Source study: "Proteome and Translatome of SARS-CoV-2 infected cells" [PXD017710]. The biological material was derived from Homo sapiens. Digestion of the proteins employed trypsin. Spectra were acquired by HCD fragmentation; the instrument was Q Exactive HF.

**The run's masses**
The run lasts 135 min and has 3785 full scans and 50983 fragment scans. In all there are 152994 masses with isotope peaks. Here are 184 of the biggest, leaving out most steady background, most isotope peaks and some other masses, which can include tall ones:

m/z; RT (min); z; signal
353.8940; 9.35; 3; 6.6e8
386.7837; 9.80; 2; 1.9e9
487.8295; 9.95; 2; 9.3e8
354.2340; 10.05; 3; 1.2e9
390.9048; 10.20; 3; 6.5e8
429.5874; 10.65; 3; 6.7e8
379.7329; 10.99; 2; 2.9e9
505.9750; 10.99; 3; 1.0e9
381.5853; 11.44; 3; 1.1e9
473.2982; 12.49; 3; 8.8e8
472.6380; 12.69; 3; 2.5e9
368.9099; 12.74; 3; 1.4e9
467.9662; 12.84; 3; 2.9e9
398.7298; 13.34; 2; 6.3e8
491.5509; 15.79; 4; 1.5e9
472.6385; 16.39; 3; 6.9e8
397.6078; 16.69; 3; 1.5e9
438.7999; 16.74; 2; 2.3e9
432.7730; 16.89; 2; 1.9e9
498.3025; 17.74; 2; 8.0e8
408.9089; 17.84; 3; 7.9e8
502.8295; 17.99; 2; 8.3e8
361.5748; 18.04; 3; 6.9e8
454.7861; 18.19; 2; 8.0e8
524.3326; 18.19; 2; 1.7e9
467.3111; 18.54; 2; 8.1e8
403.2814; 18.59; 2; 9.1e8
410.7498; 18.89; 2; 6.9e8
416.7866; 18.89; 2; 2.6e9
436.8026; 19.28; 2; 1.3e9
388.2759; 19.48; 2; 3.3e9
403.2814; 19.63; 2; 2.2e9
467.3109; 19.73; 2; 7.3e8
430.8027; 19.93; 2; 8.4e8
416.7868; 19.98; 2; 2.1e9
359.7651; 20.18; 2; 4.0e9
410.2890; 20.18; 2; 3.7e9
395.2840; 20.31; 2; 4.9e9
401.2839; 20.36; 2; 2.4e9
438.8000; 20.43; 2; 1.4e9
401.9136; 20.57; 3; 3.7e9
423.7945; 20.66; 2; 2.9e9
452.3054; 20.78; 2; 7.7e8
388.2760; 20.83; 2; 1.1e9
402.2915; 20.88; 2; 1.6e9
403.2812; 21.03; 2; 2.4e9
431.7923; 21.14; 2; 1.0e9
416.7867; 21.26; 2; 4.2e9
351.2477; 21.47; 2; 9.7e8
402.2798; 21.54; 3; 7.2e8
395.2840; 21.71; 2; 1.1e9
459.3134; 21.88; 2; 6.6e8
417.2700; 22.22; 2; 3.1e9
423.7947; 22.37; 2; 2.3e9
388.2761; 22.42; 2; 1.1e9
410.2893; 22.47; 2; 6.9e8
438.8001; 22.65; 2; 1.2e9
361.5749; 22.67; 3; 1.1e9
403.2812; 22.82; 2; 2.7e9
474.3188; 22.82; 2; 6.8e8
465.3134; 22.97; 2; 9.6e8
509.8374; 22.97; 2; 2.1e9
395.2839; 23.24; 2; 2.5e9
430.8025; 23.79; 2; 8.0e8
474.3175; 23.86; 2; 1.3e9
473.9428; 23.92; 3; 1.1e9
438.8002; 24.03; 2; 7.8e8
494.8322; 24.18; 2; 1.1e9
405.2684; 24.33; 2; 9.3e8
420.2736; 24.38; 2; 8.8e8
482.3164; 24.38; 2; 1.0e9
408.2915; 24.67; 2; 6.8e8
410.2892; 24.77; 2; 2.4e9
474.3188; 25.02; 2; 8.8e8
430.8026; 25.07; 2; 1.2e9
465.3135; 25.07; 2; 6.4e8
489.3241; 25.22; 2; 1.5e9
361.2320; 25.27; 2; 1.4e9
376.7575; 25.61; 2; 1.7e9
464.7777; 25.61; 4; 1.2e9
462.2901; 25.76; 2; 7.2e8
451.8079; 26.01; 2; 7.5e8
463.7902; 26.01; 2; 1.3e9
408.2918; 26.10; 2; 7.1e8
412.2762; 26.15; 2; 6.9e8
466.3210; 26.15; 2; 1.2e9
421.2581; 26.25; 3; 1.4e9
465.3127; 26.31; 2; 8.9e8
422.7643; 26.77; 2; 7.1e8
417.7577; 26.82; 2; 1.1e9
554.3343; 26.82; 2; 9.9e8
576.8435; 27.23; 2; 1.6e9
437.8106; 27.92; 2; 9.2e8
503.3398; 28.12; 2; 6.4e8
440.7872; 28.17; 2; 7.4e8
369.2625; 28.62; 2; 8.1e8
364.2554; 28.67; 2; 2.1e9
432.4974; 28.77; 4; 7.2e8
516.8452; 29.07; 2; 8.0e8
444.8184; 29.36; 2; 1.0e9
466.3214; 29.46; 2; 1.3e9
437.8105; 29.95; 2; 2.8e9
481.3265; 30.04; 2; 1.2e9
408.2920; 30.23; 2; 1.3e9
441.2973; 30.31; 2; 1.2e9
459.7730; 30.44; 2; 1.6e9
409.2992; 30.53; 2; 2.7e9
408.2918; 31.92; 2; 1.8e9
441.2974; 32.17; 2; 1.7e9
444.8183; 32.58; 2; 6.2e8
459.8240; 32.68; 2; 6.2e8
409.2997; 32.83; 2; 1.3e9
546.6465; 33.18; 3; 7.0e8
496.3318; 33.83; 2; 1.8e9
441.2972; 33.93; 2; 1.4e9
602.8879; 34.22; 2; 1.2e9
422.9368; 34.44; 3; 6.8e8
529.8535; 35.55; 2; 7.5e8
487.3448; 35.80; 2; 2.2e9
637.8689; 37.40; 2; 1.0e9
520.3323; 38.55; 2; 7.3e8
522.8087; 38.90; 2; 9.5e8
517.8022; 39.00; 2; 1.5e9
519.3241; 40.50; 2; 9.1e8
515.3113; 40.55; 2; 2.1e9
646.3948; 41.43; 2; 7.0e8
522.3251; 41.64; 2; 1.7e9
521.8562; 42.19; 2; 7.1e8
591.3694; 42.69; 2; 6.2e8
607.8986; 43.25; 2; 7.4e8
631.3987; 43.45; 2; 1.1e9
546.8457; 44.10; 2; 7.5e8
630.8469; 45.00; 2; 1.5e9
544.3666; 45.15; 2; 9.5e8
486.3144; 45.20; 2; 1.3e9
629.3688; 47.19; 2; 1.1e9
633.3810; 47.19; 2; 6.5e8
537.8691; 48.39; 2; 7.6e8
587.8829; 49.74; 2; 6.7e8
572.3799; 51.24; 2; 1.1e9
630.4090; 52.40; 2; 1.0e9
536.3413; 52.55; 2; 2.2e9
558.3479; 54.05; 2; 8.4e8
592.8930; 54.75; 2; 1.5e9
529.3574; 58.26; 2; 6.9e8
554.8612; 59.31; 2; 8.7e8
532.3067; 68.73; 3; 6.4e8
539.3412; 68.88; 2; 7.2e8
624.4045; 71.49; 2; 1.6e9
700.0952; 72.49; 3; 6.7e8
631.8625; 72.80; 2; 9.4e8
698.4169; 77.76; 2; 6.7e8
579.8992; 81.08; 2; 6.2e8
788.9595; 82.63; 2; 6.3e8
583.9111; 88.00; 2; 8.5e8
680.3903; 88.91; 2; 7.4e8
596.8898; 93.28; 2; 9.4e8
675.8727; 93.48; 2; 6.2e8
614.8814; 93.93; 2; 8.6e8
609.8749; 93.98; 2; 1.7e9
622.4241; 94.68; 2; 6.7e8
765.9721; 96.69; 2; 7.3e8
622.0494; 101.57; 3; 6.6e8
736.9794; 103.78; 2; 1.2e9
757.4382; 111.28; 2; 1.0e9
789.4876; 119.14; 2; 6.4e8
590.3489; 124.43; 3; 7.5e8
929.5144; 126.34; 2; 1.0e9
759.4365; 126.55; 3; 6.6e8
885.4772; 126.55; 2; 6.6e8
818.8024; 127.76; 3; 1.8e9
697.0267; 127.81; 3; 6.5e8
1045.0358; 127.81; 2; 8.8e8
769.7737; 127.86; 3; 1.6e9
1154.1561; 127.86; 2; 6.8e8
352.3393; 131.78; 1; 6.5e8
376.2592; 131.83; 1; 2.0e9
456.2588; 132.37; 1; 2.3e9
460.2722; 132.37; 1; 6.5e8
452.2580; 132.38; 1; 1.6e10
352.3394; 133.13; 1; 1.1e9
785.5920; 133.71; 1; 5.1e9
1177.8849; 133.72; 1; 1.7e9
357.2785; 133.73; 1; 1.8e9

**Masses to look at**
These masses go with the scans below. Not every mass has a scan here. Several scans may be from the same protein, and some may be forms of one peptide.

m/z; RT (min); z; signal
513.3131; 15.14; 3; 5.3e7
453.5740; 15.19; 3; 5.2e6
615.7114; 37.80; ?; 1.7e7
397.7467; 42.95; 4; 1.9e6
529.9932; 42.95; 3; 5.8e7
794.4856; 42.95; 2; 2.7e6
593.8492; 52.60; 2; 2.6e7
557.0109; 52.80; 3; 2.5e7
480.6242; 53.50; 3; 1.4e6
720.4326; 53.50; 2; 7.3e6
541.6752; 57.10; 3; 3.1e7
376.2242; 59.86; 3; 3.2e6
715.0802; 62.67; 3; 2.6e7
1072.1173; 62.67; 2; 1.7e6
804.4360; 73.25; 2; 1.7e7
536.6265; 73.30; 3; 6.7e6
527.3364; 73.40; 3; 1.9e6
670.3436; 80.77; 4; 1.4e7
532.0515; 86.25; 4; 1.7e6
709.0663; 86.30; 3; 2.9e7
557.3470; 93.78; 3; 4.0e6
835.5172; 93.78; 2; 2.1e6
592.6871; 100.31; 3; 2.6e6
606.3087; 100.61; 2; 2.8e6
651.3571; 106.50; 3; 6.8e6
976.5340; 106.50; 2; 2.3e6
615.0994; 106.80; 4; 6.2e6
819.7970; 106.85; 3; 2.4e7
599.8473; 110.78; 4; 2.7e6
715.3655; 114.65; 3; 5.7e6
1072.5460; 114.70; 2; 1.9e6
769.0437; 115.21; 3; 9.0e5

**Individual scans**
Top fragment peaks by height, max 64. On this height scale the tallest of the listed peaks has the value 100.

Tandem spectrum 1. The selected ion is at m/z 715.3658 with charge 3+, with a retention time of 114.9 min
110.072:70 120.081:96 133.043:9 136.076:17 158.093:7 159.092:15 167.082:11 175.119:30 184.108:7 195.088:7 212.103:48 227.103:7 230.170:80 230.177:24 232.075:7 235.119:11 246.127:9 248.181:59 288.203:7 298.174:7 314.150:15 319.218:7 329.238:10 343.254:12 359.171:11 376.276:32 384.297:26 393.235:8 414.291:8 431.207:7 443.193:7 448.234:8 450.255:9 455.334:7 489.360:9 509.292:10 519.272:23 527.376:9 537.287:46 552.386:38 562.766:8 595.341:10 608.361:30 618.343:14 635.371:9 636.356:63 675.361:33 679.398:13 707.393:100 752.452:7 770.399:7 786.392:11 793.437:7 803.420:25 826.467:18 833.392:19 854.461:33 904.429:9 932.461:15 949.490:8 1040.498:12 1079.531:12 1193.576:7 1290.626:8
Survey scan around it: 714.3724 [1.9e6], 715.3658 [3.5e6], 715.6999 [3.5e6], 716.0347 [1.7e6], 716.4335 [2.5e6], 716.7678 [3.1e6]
Peaks accounted for:
Imm-F 120.081
Imm-C(cam) 133.043
Imm-Y 136.076
y1-NH3 158.093
y1 175.119
internal-PN-CO 184.108
internal-PN 212.103
tag ion 230.170
internal-AC(cam) 232.075
y2 288.203
internal-FPN 359.171
b1 393.235
y3-NH3 431.207
y3 448.234
b2 450.255
a3 509.292
y4 519.272
b3 537.287
a4 608.361
y5 618.343
b4 636.356
y6 675.361
a5 679.398
b5 707.393
y7-NH3 786.392
y7 803.420
a6 826.467
b6 854.461
y8 932.461
y9 1079.531
y10 1193.576
y11 1290.626
Interpretation: (tmt)-YGSVAFPNFEQGVAC(cam)LR
ID confidence: 99%
Protein: Alkyldihydroxyacetonephosphate synthase, peroxisomal (AGPS, O00116)

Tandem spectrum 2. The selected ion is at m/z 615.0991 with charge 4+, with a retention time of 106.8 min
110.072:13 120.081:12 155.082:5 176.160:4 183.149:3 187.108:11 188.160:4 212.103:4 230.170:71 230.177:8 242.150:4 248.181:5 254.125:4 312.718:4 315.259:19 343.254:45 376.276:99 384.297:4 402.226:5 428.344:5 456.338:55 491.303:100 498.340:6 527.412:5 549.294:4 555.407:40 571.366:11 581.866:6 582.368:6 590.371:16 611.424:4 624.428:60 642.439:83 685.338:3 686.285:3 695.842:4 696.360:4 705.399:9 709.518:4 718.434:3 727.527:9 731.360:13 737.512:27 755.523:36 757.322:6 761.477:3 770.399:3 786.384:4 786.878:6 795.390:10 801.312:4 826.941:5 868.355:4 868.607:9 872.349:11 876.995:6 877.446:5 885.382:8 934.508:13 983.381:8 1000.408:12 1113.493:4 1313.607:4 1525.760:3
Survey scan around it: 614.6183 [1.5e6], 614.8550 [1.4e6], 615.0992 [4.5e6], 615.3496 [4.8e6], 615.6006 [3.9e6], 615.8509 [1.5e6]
Peaks accounted for:
internal-VS 187.108
tag ion 230.170
internal-LQ 242.150
a1 315.259
b1 343.254
y1 376.276
a2 428.344
b2 456.338
y2 491.303
a3 527.412
b3 555.407
y3 590.371
b4-H2O 624.428
b4 642.439
y10^2 695.842
y4 705.399
a5 727.527
y11^2 731.360
b5-H2O 737.512
b5 755.523
y12-H2O^2 786.384
y12-NH3^2 786.878
y12^2 795.390
b6 868.607
b14^2 876.995
y6 877.446
b15^2 934.508
Interpretation: (tmt)-ILVSLLQANRNEGDDVDK(tmt)
ID confidence: 99%
Protein: Annexin A13 (ANXA13, P27216)

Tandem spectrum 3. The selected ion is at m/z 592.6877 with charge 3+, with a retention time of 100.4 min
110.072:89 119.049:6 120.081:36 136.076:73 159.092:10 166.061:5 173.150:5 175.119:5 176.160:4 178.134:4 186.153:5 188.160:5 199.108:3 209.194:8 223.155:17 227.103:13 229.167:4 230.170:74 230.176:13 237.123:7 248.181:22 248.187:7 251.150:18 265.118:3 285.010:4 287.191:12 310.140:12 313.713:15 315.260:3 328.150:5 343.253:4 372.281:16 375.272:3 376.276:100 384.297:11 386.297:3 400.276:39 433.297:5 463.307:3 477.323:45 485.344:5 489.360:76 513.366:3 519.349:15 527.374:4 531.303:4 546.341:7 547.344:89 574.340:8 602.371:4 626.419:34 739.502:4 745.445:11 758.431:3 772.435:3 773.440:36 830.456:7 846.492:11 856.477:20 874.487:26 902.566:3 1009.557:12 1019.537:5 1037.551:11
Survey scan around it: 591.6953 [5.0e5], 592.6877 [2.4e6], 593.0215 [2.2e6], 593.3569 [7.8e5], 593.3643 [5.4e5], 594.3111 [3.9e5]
Peaks accounted for:
Imm-H 110.072
Imm-F 120.081
Imm-Y 136.076
internal-PE-CO 199.108
internal-IH-CO 223.155
internal-PE 227.103
tag ion 230.170
internal-TY-CO 237.123
internal-IH 251.150
internal-TY 265.118
b1 287.191
internal-PET-H2O 310.140
y3^2 313.713
internal-PET 328.150
a2 372.281
y1 376.276
b2 400.276
y2 489.360
a3 519.349
b3 547.344
y3 626.419
y4 739.502
a5 745.445
b5 773.440
a6 846.492
b6-H2O 856.477
b6 874.487
y5 902.566
a7 1009.557
b7-H2O 1019.537
b7 1037.551
Interpretation: (tmt)-GIFPETYIHLK(tmt)
ID confidence: 99%
Protein: Dedicator of cytokinesis protein 5 (DOCK5, Q9H7D0)

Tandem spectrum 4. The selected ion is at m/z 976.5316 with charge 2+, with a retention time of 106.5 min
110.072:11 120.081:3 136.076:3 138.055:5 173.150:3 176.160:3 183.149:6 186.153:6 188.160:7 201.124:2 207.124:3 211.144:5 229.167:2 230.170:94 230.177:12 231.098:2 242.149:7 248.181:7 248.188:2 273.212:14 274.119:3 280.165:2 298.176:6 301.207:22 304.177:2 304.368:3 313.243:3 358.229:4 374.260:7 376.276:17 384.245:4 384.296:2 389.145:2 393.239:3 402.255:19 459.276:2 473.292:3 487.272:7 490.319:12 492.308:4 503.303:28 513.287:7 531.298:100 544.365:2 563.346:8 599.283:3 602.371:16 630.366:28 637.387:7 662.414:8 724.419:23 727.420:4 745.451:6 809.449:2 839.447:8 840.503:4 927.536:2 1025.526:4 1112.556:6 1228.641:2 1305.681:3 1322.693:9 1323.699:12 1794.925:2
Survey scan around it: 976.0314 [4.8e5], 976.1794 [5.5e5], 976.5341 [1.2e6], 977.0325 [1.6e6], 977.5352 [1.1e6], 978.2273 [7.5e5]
Peaks accounted for:
Imm-F 120.081
internal-PL-CO 183.149
internal-LS 201.124
internal-PL 211.144
tag ion 230.170
internal-TE 231.098
a1 273.212
internal-SW 274.119
internal-PLS-H2O 280.165
internal-PLS 298.176
b1 301.207
a2 374.260
y1 376.276
b2-H2O 384.245
internal-SWD 389.145
b2 402.255
y2-NH3 473.292
y2 490.319
a3 503.303
b3-H2O 513.287
b3 531.298
internal-PLSWD 599.283
a4 602.371
b4 630.366
y3 637.387
y4 724.419
b5 727.420
y5 839.447
b6 840.503
b7 927.536
y6 1025.526
y7 1112.556
b9 1228.641
y9 1322.693
y9+i 1323.699
Interpretation: (tmt)-ATEVPLSWDSFNK(tmt)
ID confidence: 99%
Protein: Scinderin (SCIN, Q9Y6U3)

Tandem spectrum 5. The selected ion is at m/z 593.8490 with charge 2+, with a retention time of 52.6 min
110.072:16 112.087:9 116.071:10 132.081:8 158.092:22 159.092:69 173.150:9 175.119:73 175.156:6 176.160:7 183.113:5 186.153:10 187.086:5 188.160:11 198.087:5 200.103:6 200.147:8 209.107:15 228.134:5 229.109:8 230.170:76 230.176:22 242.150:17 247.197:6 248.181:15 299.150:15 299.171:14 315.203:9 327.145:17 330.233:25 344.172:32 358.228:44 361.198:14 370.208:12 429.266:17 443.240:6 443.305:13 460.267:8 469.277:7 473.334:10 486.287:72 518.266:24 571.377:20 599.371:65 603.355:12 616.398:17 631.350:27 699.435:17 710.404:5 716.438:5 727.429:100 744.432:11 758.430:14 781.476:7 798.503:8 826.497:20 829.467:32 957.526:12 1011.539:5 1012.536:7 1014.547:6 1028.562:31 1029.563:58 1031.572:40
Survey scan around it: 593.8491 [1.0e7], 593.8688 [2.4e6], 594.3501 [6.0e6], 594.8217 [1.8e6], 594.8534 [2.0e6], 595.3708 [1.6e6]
Peaks accounted for:
Imm-R-NH3 112.087
y1-NH3 158.092
Imm-W 159.092
y1 175.119
internal-QV 228.134
tag ion 230.170
internal-LQ 242.150
internal-GLQ 299.171
a1 330.233
y2-NH3 344.172
b1 358.228
y2 361.198
internal-AGLQ 370.208
b2 429.266
y3-NH3 443.240
y3 460.267
b3 486.287
a4 571.377
b4 599.371
a5 699.435
b5-NH3 710.404
b5 727.429
y6 758.430
a6 798.503
b6 826.497
y7 829.467
Interpretation: (tmt)-QAGLQVWR
ID confidence: 99%
Protein: Scinderin (SCIN, Q9Y6U3)

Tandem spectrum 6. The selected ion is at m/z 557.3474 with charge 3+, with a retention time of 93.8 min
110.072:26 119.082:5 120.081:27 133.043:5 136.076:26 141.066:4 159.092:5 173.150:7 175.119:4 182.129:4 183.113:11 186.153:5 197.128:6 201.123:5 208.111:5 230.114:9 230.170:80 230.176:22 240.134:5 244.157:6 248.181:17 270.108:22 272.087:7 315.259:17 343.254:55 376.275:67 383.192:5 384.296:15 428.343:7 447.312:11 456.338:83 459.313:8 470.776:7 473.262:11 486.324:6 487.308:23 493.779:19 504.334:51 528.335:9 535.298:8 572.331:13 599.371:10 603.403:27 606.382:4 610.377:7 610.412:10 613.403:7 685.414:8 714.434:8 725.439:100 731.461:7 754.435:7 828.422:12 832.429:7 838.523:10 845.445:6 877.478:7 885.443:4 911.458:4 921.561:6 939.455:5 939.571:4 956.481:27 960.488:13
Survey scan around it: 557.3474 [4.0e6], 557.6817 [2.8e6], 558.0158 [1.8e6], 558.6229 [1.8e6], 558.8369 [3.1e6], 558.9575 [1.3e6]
Peaks accounted for:
internal-TQ 230.114
tag ion 230.170
y2-NH3^2 244.157
internal-PGD 270.108
a1 315.259
b1 343.254
y1 376.275
internal-LPGD 383.192
a2 428.343
b2 456.338
y2-H2O 486.324
y2-NH3 487.308
y2 504.334
y3 603.403
b4 610.412
y4-NH3 714.434
b5 725.439
y4 731.461
b6 838.523
b7-H2O 921.561
b7 939.571
Interpretation: (tmt)-LLPGDLTQVQK(tmt)
ID confidence: 99%
Protein: Dedicator of cytokinesis protein 5 (DOCK5, Q9H7D0)

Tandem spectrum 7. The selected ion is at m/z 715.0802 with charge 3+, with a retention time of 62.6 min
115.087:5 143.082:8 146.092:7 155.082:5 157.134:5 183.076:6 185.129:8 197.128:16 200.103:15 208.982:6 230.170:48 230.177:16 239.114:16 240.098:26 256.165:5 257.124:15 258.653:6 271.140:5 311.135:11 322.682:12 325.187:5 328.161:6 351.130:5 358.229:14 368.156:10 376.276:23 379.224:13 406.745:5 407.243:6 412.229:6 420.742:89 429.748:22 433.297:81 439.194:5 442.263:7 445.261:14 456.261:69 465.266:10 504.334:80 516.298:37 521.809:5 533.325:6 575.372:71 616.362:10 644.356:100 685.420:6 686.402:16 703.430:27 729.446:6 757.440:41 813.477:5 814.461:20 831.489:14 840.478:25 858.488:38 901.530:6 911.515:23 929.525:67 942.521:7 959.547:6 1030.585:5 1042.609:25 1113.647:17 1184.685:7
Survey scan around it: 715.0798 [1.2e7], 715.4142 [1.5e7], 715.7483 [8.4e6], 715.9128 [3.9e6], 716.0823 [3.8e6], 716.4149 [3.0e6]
Peaks accounted for:
internal-AA-CO 115.087
internal-AA 143.082
internal-AL-CO 157.134
internal-AL 185.129
internal-AQ 200.103
tag ion 230.170
internal-ALA 256.165
internal-QQ 257.124
internal-AAQ 271.140
internal-AQQ 328.161
b1 358.229
y1 376.276
y2 433.297
b2 445.261
y3 504.334
b3 516.298
y4 575.372
a4 616.362
b4 644.356
y5-NH3 686.402
y5 703.430
a5 729.446
b5 757.440
y6 831.489
b6-H2O 840.478
b6 858.488
a7 901.530
b7-H2O 911.515
b7 929.525
y7-NH3 942.521
y7 959.547
y8 1030.585
b8 1042.609
b9 1113.647
b10 1184.685
Interpretation: (tmt)-QSAQLTALAAQQQAAGK(tmt)
ID confidence: 99%
Protein: Synapse-associated protein 1 (SYAP1, Q96A49)

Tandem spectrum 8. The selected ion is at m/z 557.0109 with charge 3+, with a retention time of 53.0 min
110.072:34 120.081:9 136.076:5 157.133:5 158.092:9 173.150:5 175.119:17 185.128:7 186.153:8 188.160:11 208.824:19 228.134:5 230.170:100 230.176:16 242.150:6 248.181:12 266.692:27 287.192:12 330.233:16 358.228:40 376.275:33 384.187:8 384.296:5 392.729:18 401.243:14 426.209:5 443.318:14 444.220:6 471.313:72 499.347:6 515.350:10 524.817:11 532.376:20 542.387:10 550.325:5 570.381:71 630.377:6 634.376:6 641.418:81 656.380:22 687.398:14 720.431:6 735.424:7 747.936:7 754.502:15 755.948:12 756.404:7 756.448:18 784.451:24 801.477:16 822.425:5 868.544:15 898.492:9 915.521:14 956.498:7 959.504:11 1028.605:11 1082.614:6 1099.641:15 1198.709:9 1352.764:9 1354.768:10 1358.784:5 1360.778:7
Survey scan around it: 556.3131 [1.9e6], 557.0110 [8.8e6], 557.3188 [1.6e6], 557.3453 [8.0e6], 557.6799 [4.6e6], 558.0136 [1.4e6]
Peaks accounted for:
internal-AL-CO 157.133
internal-AL 185.128
internal-IN 228.134
tag ion 230.170
y2^2 266.692
b1 287.192
a2 330.233
b2 358.228
y1 376.275
y5-NH3^2 392.729
y5^2 401.243
internal-PGDR 426.209
a3 443.318
b3 471.313
y2-NH3 515.350
y2 532.376
a4 542.387
y8^2 550.325
b4 570.381
y3-NH3 630.377
b5 641.418
y4-NH3 687.398
b6 754.502
y5-NH3 784.451
y5 801.477
b7 868.544
y6-NH3 898.492
y6 915.521
y7 1028.605
y8-NH3 1082.614
y8 1099.641
y9 1198.709
Interpretation: (tmt)-GALVAINPGDRK(tmt)
ID confidence: 99%
Protein: Thiopurine S-methyltransferase (TPMT, P51580)

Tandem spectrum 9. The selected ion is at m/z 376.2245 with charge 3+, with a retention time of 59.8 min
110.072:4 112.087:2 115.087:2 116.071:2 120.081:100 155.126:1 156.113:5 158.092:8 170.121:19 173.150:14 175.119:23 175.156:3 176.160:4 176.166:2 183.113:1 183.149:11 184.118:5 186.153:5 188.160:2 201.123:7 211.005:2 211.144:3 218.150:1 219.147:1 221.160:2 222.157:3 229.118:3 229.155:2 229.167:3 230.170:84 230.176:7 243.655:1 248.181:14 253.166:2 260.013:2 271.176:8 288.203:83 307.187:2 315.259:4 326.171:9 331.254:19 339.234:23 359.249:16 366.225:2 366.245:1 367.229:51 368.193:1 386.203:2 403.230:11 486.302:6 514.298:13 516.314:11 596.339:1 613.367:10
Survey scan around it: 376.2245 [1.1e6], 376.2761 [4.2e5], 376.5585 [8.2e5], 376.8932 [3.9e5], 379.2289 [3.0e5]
Peaks accounted for:
Imm-H 110.072
Imm-R-NH3 112.087
Imm-F 120.081
y1-NH3 158.092
y1 175.119
internal-PL-CO 183.149
b1^2 184.118
internal-LD-CO 201.123
internal-PL 211.144
internal-LD 229.118
tag ion 230.170
y2-NH3 271.176
y2 288.203
y5^2 307.187
internal-PLD 326.171
a1 339.234
b1 367.229
y3-NH3 386.203
y3 403.230
a2 486.302
b2 514.298
y4 516.314
y5-NH3 596.339
y5 613.367
Interpretation: (tmt)-HFPLDLR
ID confidence: 99%
Protein: AMP deaminase 2 (AMPD2, Q01433)

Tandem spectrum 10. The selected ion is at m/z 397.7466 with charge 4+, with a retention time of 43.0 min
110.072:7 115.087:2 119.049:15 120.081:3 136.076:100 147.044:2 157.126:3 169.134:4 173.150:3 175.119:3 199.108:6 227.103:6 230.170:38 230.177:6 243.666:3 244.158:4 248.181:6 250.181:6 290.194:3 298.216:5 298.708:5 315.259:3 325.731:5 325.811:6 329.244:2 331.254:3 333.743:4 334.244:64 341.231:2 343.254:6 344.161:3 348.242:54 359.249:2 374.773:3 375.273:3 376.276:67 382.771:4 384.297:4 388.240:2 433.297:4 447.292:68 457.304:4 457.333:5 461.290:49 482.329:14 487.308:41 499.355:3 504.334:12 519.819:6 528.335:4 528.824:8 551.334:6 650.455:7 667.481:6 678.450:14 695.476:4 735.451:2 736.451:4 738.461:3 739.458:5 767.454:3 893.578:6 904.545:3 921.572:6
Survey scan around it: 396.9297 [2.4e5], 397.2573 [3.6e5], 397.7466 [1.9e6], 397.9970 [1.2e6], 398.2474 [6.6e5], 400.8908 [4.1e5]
Peaks accounted for:
Imm-Y 136.076
internal-PE-CO 199.108
internal-PE 227.103
tag ion 230.170
y2-NH3^2 244.158
b2^2 250.181
b3-NH3^2 290.194
b3^2 298.708
a1 315.259
b1 343.254
b4^2 348.242
y1-NH3 359.249
y1 376.276
b6^2 461.290
b2-NH3 482.329
y2-NH3 487.308
b2 499.355
y2 504.334
a4 667.481
b4-NH3 678.450
b4 695.476
a6 893.578
b6-NH3 904.545
b6 921.572
Interpretation: (tmt)-IRPVPEYQK(tmt)
ID confidence: 99%
Protein: Alkyldihydroxyacetonephosphate synthase, peroxisomal (AGPS, O00116)

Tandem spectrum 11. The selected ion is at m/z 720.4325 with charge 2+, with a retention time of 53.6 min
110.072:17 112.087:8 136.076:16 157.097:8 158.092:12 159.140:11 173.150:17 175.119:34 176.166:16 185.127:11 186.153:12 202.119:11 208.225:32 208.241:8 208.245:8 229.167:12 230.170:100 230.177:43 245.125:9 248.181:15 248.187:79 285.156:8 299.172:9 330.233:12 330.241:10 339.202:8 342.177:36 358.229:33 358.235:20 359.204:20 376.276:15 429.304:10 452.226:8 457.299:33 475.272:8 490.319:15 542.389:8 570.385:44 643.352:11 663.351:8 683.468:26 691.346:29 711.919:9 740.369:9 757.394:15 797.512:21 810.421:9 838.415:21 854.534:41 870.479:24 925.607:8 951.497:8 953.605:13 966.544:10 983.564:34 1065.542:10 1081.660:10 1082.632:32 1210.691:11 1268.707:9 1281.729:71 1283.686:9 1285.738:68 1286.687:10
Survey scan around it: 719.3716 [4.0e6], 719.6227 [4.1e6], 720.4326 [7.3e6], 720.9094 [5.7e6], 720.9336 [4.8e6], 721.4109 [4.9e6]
Peaks accounted for:
Imm-R-NH3 112.087
y1-NH3 158.092
y1 175.119
tag ion 230.170
y2-NH3 245.125
y5-NH3^2 285.156
a1 330.233
y3-NH3 342.177
b1 358.229
y3 359.204
a2 429.304
b2 457.299
a3 542.389
b3 570.385
y6 643.352
b4 683.468
prec-NH3^2 711.919
y7-NH3 740.369
y7 757.394
b5 797.512
b6 854.534
y8 870.479
a7 925.607
b7 953.605
y9-NH3 966.544
y9 983.564
b8 1081.660
y10 1082.632
Interpretation: (tmt)-QVLLNGVQPSR
ID confidence: 99%
Protein: Complement C3 (C3, Q2UVX4, Bos taurus), a common contaminant
Probably mixed in: (tmt)-SGTSEFLNK(tmt) (2+, m/z 720.91): y1 376.276, b3 475.272, y2 490.319, b5 691.346, b6 838.415, b7 951.497, b8 1065.542

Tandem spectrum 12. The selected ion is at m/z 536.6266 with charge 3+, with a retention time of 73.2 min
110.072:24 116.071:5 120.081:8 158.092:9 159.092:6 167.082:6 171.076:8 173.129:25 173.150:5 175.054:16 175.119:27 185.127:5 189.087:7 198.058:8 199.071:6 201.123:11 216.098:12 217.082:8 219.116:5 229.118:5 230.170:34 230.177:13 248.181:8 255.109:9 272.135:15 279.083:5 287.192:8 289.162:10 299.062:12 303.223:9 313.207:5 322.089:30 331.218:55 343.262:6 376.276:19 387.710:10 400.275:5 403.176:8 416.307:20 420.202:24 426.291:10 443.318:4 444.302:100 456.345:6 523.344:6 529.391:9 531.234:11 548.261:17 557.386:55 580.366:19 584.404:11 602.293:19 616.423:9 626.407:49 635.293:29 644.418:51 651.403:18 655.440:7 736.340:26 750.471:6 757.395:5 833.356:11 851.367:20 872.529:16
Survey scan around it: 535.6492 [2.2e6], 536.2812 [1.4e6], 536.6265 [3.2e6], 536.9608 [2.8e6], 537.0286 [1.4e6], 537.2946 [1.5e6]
Peaks accounted for:
y1-NH3 158.092
internal-TS-H2O 171.076
internal-IS-CO 173.129
y1 175.119
internal-TS 189.087
internal-DT-H2O 199.071
internal-IS 201.123
internal-SQ 216.098
internal-DT 217.082
internal-LD 229.118
tag ion 230.170
y2-NH3 272.135
y2 289.162
a1 303.223
b1 331.218
y3-NH3 403.176
a2 416.307
y3 420.202
b2-H2O 426.291
b2 444.302
a3 529.391
y4-NH3 531.234
y4 548.261
b3 557.386
a4 616.423
b4-H2O 626.407
y5 635.293
b4 644.418
y6 736.340
y7-H2O 833.356
y7 851.367
b6 872.529
Interpretation: (tmt)-TIISLDTSQMNR
ID confidence: 99%
Protein: Alkyldihydroxyacetonephosphate synthase, peroxisomal (AGPS, O00116)

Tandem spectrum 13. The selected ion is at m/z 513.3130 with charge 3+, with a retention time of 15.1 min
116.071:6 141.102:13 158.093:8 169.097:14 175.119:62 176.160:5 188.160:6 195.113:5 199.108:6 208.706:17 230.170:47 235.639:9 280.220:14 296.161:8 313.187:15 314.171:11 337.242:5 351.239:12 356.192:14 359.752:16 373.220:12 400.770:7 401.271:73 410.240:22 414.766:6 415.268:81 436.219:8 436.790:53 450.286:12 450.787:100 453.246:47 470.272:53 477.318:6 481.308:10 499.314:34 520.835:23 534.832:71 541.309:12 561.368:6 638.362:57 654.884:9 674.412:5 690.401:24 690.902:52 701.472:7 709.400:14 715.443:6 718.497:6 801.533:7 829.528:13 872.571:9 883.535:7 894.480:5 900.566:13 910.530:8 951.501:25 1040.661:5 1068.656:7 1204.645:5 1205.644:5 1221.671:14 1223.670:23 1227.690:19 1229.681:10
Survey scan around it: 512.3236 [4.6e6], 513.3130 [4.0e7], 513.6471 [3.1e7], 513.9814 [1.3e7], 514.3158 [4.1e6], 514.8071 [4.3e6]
Peaks accounted for:
internal-AP-CO 141.102
y1-NH3 158.093
internal-AP 169.097
y1 175.119
internal-PP 195.113
internal-PT 199.108
tag ion 230.170
y4^2 235.639
internal-PPT 296.161
b3^2 351.239
y3-NH3 356.192
y3 373.220
b4^2 415.268
b5^2 450.787
y4-NH3 453.246
y4 470.272
b6^2 499.314
b7^2 534.832
y5 541.309
y6 638.362
b3 701.472
y7 709.400
a4 801.533
b4 829.528
a5 872.571
b5-NH3 883.535
y9 894.480
b5 900.566
y10 951.501
a7 1040.661
b7 1068.656
Interpretation: (tmt)-K(tmt)GGQAPAPPTR
ID confidence: 99%
Protein: Scinderin (SCIN, Q9Y6U3)

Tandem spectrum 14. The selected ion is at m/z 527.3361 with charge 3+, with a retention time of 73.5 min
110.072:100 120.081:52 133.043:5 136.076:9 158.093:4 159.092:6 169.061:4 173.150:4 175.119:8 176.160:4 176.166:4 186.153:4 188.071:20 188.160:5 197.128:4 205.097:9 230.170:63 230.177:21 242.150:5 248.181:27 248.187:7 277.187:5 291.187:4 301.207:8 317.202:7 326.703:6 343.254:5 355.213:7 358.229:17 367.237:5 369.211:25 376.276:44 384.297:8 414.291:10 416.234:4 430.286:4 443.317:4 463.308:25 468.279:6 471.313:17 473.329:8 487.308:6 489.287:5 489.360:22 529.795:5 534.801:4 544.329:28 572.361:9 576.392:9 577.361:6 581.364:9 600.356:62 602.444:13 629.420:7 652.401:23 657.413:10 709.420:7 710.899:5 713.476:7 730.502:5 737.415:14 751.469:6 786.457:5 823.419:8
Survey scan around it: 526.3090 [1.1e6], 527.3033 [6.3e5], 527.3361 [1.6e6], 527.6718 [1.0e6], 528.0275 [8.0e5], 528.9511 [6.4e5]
Peaks accounted for:
Imm-H 110.072
tag ion 230.170
b1 358.229
b4^2 369.211
y1 376.276
a2 443.317
b2 471.313
y2 489.360
a3 572.361
b3 600.356
y3 602.444
a4 709.420
y4-NH3 713.476
y4 730.502
b4 737.415
Interpretation: (tmt)-QLEHLQLLK(tmt)
ID confidence: 99%
Protein: Rab11 family-interacting protein 3 (RAB11FIP3, O75154)

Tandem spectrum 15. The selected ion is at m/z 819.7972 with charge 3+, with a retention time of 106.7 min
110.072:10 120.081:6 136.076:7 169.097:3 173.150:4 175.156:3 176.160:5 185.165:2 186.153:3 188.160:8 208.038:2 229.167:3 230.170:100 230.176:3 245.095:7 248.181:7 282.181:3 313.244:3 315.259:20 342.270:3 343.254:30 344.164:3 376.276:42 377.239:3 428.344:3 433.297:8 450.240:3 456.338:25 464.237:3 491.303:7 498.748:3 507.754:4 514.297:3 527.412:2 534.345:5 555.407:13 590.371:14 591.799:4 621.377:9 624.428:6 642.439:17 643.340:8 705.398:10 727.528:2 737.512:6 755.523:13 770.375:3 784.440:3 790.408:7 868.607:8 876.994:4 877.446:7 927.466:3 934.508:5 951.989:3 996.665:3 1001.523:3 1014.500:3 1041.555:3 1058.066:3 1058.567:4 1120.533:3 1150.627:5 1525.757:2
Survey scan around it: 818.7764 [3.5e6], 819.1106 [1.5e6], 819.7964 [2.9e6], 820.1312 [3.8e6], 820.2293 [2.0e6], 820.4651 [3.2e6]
The same neutral mass as scan 2, in a different charge state and at about the same time. The peaks in common include scan 2's b6, b14^2, b15^2, y1, y2, y3, y4 and y6.
Peaks accounted for:
tag ion 230.170
a1 315.259
b1 343.254
y1 376.276
a2 428.344
b2 456.338
y2 491.303
a3 527.412
b3 555.407
y3 590.371
b4-H2O 624.428
b4 642.439
y4 705.398
a5 727.528
b5-H2O 737.512
b5 755.523
b6 868.607
b14^2 876.994
y6 877.446
b15^2 934.508
y15^2 951.989
b7 996.665
y16^2 1001.523
b17^2 1041.555
y17^2 1058.066
y17^2+i 1058.567
y8 1120.533
Interpretation: (tmt)-ILVSLLQANRNEGDDVDK(tmt)
ID confidence: 99%
Protein: Annexin A13 (ANXA13, P27216)

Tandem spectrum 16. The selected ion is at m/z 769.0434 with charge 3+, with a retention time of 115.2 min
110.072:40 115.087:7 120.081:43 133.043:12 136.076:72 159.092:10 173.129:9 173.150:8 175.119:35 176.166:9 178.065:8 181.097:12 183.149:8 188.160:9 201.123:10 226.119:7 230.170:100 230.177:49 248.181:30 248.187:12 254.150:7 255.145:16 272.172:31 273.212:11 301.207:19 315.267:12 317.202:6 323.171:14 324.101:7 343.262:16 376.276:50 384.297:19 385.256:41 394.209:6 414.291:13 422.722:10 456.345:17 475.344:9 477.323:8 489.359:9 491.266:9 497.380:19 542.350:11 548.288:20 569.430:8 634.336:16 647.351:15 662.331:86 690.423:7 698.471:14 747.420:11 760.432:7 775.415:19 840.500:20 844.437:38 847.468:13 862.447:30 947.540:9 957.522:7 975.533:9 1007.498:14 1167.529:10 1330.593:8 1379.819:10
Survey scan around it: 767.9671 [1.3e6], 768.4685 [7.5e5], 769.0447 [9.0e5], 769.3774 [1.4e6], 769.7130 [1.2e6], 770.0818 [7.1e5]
Peaks accounted for:
Imm-F 120.081
Imm-C(cam) 133.043
Imm-Y 136.076
internal-IS-CO 173.129
y1 175.119
internal-IS 201.123
tag ion 230.170
y2-NH3 255.145
y2 272.172
b1 317.202
internal-YC(cam) 324.101
y3 385.256
b3 491.266
b4 548.288
a5 634.336
y5 647.351
b5 662.331
a6 747.420
y6 760.432
b6 775.415
b7-H2O 844.437
y7 847.468
b7 862.447
a8 947.540
b8-H2O 957.522
b8 975.533
y8 1007.498
y9 1167.529
y10 1330.593
Interpretation: (tmt)-SSSGNISLYC(cam)C(cam)SIFDLPR
ID confidence: 99%
Protein: Thiopurine S-methyltransferase (TPMT, P51580)

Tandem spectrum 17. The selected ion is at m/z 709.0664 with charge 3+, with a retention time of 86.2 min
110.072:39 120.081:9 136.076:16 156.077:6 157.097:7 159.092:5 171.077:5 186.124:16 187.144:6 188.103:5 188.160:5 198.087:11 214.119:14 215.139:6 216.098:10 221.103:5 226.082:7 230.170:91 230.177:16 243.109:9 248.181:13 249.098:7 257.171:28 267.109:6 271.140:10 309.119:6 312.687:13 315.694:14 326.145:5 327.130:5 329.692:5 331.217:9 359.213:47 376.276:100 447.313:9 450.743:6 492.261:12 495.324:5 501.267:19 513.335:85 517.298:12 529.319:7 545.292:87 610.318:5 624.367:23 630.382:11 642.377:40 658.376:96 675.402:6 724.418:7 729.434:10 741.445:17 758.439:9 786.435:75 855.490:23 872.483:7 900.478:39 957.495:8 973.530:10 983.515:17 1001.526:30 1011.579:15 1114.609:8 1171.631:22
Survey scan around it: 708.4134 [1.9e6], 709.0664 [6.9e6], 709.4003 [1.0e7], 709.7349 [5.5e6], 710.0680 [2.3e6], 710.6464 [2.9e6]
Peaks accounted for:
Imm-H 110.072
internal-GV 157.097
Imm-W 159.092
internal-VN-CO 186.124
internal-TL-CO 187.144
internal-NT-CO 188.103
internal-NT-H2O 198.087
internal-VN 214.119
internal-TL 215.139
internal-NT 216.098
tag ion 230.170
internal-QN 243.109
internal-EH-H2O 249.098
y2^2 257.171
internal-EH 267.109
internal-GVN 271.140
y3-H2O^2 312.687
a1 331.217
b1 359.213
y1 376.276
y2-H2O 495.324
y2 513.335
a2 517.298
b2 545.292
y3-H2O 624.367
a3 630.382
y3 642.377
b3 658.376
y4-NH3 724.418
y4 741.445
a4 758.439
b4 786.435
y5 855.490
a5 872.483
b5 900.478
a6 973.530
b6-H2O 983.515
b6 1001.526
y7 1011.579
b7 1114.609
b8 1171.631
Interpretation: (tmt)-EWIQNTLGVNVEHK(tmt)
ID confidence: 99%
Protein: Alkyldihydroxyacetonephosphate synthase, peroxisomal (AGPS, O00116)

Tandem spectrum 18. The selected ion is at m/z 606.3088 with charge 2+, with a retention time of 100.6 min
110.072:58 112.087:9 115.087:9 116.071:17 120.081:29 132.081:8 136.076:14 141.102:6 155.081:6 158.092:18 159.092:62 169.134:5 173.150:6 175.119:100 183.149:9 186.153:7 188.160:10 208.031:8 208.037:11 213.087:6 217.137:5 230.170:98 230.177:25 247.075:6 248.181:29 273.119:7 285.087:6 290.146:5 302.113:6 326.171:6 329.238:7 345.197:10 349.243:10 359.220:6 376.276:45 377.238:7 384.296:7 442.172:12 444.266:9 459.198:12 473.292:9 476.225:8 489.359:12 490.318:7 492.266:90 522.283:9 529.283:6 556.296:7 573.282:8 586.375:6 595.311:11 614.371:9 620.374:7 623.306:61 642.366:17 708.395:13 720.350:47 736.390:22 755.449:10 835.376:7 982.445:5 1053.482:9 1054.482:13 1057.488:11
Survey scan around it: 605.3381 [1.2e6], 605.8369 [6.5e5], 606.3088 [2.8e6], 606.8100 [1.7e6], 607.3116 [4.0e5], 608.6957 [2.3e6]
Peaks accounted for:
Imm-R-NH3 112.087
Imm-F 120.081
y1-NH3 158.092
Imm-W 159.092
y1 175.119
tag ion 230.170
internal-DM 247.075
y2-NH3 273.119
y2 290.146
internal-WD 302.113
a1 349.243
b1 377.238
y3-NH3 459.198
y3 476.225
b2 492.266
a3 595.311
b3 623.306
a4 708.395
y5 720.350
b4 736.390
y6 835.376
Interpretation: (tmt)-FDMIWDR
ID confidence: 99%
Protein: Thiopurine S-methyltransferase (TPMT, P51580)

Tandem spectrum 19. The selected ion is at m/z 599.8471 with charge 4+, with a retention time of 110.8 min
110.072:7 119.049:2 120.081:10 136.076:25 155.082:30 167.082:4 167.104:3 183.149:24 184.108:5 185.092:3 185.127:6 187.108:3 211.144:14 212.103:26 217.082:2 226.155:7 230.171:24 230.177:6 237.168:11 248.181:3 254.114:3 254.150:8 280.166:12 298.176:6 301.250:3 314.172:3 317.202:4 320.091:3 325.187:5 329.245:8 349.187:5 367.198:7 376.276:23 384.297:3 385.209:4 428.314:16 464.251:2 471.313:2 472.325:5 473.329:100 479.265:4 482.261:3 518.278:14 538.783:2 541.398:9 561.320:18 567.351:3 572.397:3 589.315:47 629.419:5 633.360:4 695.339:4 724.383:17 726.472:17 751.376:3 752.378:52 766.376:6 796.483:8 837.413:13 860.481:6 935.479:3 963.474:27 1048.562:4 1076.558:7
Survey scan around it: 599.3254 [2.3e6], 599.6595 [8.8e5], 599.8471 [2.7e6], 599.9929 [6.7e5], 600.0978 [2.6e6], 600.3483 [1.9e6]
Peaks accounted for: no assignments
Interpretation: unknown

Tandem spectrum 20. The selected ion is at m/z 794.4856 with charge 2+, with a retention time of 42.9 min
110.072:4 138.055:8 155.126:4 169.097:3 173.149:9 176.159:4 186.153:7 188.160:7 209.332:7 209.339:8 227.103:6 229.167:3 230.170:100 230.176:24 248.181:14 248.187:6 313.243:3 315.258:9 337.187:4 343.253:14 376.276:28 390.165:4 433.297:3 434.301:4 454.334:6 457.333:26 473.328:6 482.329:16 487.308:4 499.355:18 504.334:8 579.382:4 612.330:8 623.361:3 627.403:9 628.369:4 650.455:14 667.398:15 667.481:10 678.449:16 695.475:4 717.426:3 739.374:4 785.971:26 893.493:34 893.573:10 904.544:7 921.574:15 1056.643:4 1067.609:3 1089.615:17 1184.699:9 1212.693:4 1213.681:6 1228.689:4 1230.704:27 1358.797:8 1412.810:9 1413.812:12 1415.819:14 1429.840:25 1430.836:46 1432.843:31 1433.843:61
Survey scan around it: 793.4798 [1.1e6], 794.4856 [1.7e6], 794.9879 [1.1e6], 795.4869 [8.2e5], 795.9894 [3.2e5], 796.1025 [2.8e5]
Same neutral mass as scan 10, at another charge and at about the same time. The peaks in common include that scan's b1, b2, b4, b6, y1 and y2.
Peaks accounted for:
tag ion 230.170
a1 315.258
b1 343.253
y1 376.276
internal-PEY 390.165
b2-NH3 482.329
y2-NH3 487.308
b2 499.355
y2 504.334
b3-NH3 579.382
y8^2 623.361
y3 667.398
a4 667.481
b4-NH3 678.449
b4 695.475
prec-NH3^2 785.971
y5 893.493
a6 893.573
b6-NH3 904.544
b6 921.574
b7-NH3 1067.609
y7 1089.615
a8 1184.699
b8 1212.693
y8-NH3 1228.689
Interpretation: (tmt)-IRPVPEYQK(tmt)
ID confidence: 99%
Protein: Alkyldihydroxyacetonephosphate synthase, peroxisomal (AGPS, O00116)

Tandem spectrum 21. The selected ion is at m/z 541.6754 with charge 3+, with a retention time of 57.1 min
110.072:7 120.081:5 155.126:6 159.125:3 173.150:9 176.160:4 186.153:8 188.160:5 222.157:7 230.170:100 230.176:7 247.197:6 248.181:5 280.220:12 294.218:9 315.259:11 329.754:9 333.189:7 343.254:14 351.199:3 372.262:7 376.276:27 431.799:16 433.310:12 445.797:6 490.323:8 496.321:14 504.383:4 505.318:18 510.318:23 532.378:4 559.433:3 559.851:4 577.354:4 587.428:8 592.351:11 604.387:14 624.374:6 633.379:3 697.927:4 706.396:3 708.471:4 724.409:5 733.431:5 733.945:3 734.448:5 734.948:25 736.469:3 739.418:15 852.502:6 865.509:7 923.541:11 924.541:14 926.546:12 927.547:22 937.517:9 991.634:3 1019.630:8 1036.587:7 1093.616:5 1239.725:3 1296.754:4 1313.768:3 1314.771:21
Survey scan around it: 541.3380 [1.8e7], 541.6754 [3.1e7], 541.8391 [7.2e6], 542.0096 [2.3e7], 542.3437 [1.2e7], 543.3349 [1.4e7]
Peaks accounted for:
Imm-F 120.081
tag ion 230.170
b1^2 294.218
b3^2 372.262
y1 376.276
b4^2 445.797
y2 505.318
b5^2 510.318
a1 559.433
b6^2 559.851
b1 587.428
y3 604.387
b7^2 624.374
y4 733.431
y6 937.517
a5 991.634
b5 1019.630
y7 1036.587
Interpretation: (tmt)-K(tmt)VGFEVEK(tmt)
ID confidence: 99%
Protein: Ataxin-10 (ATXN10, Q9UBB4)

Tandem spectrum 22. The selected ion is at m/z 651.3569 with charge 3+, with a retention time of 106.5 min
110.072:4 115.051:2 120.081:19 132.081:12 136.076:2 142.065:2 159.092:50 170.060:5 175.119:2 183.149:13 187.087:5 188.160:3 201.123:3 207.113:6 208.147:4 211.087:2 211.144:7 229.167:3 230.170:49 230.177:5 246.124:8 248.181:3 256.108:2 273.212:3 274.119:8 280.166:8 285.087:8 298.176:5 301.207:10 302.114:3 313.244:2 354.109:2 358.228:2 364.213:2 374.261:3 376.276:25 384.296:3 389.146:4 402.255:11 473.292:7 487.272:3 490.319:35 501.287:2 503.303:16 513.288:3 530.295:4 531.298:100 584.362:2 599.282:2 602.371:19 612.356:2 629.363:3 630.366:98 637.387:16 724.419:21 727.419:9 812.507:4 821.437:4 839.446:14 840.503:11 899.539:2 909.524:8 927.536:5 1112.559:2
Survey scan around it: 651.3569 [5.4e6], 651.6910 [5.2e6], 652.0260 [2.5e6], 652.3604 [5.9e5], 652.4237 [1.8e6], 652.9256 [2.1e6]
Same neutral mass as scan 4, in a different charge state and at about the same time. Shared peaks include scan 4's b6, b7, y1, y2, y3, y4, y5 and y7.
Peaks accounted for:
Imm-F 120.081
Imm-W 159.092
internal-PL-CO 183.149
internal-LS 201.123
internal-PL 211.144
tag ion 230.170
internal-SW-CO 246.124
internal-SW-H2O 256.108
a1 273.212
internal-SW 274.119
internal-PLS-H2O 280.166
internal-PLS 298.176
b1 301.207
internal-WD 302.114
a2 374.261
y1 376.276
internal-SWD 389.146
b2 402.255
y2-NH3 473.292
y2 490.319
a3 503.303
b3-H2O 513.288
b3 531.298
internal-PLSWD 599.282
a4 602.371
b4-H2O 612.356
b4 630.366
y3 637.387
y4 724.419
b5 727.419
a6 812.507
y5-H2O 821.437
y5 839.446
b6 840.503
a7 899.539
b7-H2O 909.524
b7 927.536
y7 1112.559
Interpretation: (tmt)-ATEVPLSWDSFNK(tmt)
ID confidence: 99%
Protein: Scinderin (SCIN, Q9Y6U3)

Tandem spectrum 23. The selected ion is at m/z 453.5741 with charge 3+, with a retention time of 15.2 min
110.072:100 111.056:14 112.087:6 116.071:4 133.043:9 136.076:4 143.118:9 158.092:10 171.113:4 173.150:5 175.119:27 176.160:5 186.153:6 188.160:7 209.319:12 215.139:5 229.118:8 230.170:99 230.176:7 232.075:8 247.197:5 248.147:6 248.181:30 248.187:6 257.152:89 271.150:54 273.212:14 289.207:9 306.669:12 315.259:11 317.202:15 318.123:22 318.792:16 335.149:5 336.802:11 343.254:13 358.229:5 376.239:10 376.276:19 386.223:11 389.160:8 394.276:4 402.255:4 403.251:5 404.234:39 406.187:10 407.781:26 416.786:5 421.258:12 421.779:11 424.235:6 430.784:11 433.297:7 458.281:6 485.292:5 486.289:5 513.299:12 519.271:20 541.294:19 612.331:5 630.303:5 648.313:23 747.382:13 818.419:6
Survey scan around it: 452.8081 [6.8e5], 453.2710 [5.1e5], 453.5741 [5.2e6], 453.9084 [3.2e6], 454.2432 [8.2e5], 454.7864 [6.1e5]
Peaks accounted for:
Imm-H 110.072
Imm-R-NH3 112.087
Imm-C(cam) 133.043
internal-AV-CO 143.118
y1-NH3 158.092
internal-AV 171.113
y1 175.119
internal-VE 229.118
tag ion 230.170
internal-AC(cam) 232.075
b3^2 271.150
a1 289.207
b4^2 306.669
b1 317.202
y2-NH3 318.123
y2 335.149
a2 376.239
b2-H2O 386.223
y3-NH3 389.160
b2 404.234
y3 406.187
a3 513.299
y4 519.271
b3 541.294
b4 612.331
y5-H2O 630.303
y5 648.313
y6 747.382
y7 818.419
Interpretation: (tmt)-SSHAVELAC(cam)R
ID confidence: 99%
Protein: Ataxin-10 (ATXN10, Q9UBB4)

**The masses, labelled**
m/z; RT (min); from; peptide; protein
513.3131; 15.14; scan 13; (tmt)-K(tmt)GGQAPAPPTR; SCIN
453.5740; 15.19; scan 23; (tmt)-SSHAVELAC(cam)R; ATXN10
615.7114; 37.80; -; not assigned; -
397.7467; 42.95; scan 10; (tmt)-IRPVPEYQK(tmt); AGPS
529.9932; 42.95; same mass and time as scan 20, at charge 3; (tmt)-IRPVPEYQK(tmt); AGPS
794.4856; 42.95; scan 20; (tmt)-IRPVPEYQK(tmt); AGPS
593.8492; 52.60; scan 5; (tmt)-QAGLQVWR; SCIN
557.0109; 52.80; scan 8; (tmt)-GALVAINPGDRK(tmt); TPMT
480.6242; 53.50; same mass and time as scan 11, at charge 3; (tmt)-QVLLNGVQPSR; C3 of Bos taurus, a contaminant
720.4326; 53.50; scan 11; (tmt)-QVLLNGVQPSR; C3 of Bos taurus, a contaminant
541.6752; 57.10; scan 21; (tmt)-K(tmt)VGFEVEK(tmt); ATXN10
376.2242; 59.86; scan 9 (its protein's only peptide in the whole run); (tmt)-HFPLDLR; AMPD2 (rests on one peptide)
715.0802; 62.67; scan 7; (tmt)-QSAQLTALAAQQQAAGK(tmt); SYAP1
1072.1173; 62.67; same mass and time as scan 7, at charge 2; (tmt)-QSAQLTALAAQQQAAGK(tmt); SYAP1
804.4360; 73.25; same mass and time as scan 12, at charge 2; (tmt)-TIISLDTSQMNR; AGPS
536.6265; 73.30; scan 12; (tmt)-TIISLDTSQMNR; AGPS
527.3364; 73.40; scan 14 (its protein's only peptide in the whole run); (tmt)-QLEHLQLLK(tmt); RAB11FIP3 (rests on one peptide)
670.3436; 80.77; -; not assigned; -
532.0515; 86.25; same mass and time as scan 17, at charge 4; (tmt)-EWIQNTLGVNVEHK(tmt); AGPS
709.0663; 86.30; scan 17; (tmt)-EWIQNTLGVNVEHK(tmt); AGPS
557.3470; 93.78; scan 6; (tmt)-LLPGDLTQVQK(tmt); DOCK5
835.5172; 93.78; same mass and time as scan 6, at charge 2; (tmt)-LLPGDLTQVQK(tmt); DOCK5
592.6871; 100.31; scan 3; (tmt)-GIFPETYIHLK(tmt); DOCK5
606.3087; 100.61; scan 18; (tmt)-FDMIWDR; TPMT
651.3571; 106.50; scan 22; (tmt)-ATEVPLSWDSFNK(tmt); SCIN
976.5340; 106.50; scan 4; (tmt)-ATEVPLSWDSFNK(tmt); SCIN
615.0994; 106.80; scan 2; (tmt)-ILVSLLQANRNEGDDVDK(tmt); ANXA13
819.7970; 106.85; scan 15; (tmt)-ILVSLLQANRNEGDDVDK(tmt); ANXA13
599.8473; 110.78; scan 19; not assigned; -
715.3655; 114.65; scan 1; (tmt)-YGSVAFPNFEQGVAC(cam)LR; AGPS
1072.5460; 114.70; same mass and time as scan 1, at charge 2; (tmt)-YGSVAFPNFEQGVAC(cam)LR; AGPS
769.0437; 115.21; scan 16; (tmt)-SSSGNISLYC(cam)C(cam)SIFDLPR; TPMT

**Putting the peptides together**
- Scans 1, 10, 12, 17 and 20: 4 peptides of Alkyldihydroxyacetonephosphate synthase, peroxisomal (AGPS, O00116). These scans cover residues 130-143, 254-265 and 381-406 of its 658 residues.
- Scans 3 and 6: 2 peptides of Dedicator of cytokinesis protein 5 (DOCK5, Q9H7D0). These scans cover residues 57-67 and 405-415 of its 1870 residues.
- Scans 4, 5, 13 and 22: 3 peptides of Scinderin (SCIN, Q9Y6U3). These scans cover residues 16-23, 150-162 and 501-511 of its 715 residues.
- Scans 8, 16 and 18: 3 peptides of Thiopurine S-methyltransferase (TPMT, P51580). These scans cover residues 123-140 and 146-164 of its 245 residues.
- Scans 21 and 23: 2 peptides of Ataxin-10 (ATXN10, Q9UBB4). These scans cover residues 57-66 and 452-459 of its 475 residues.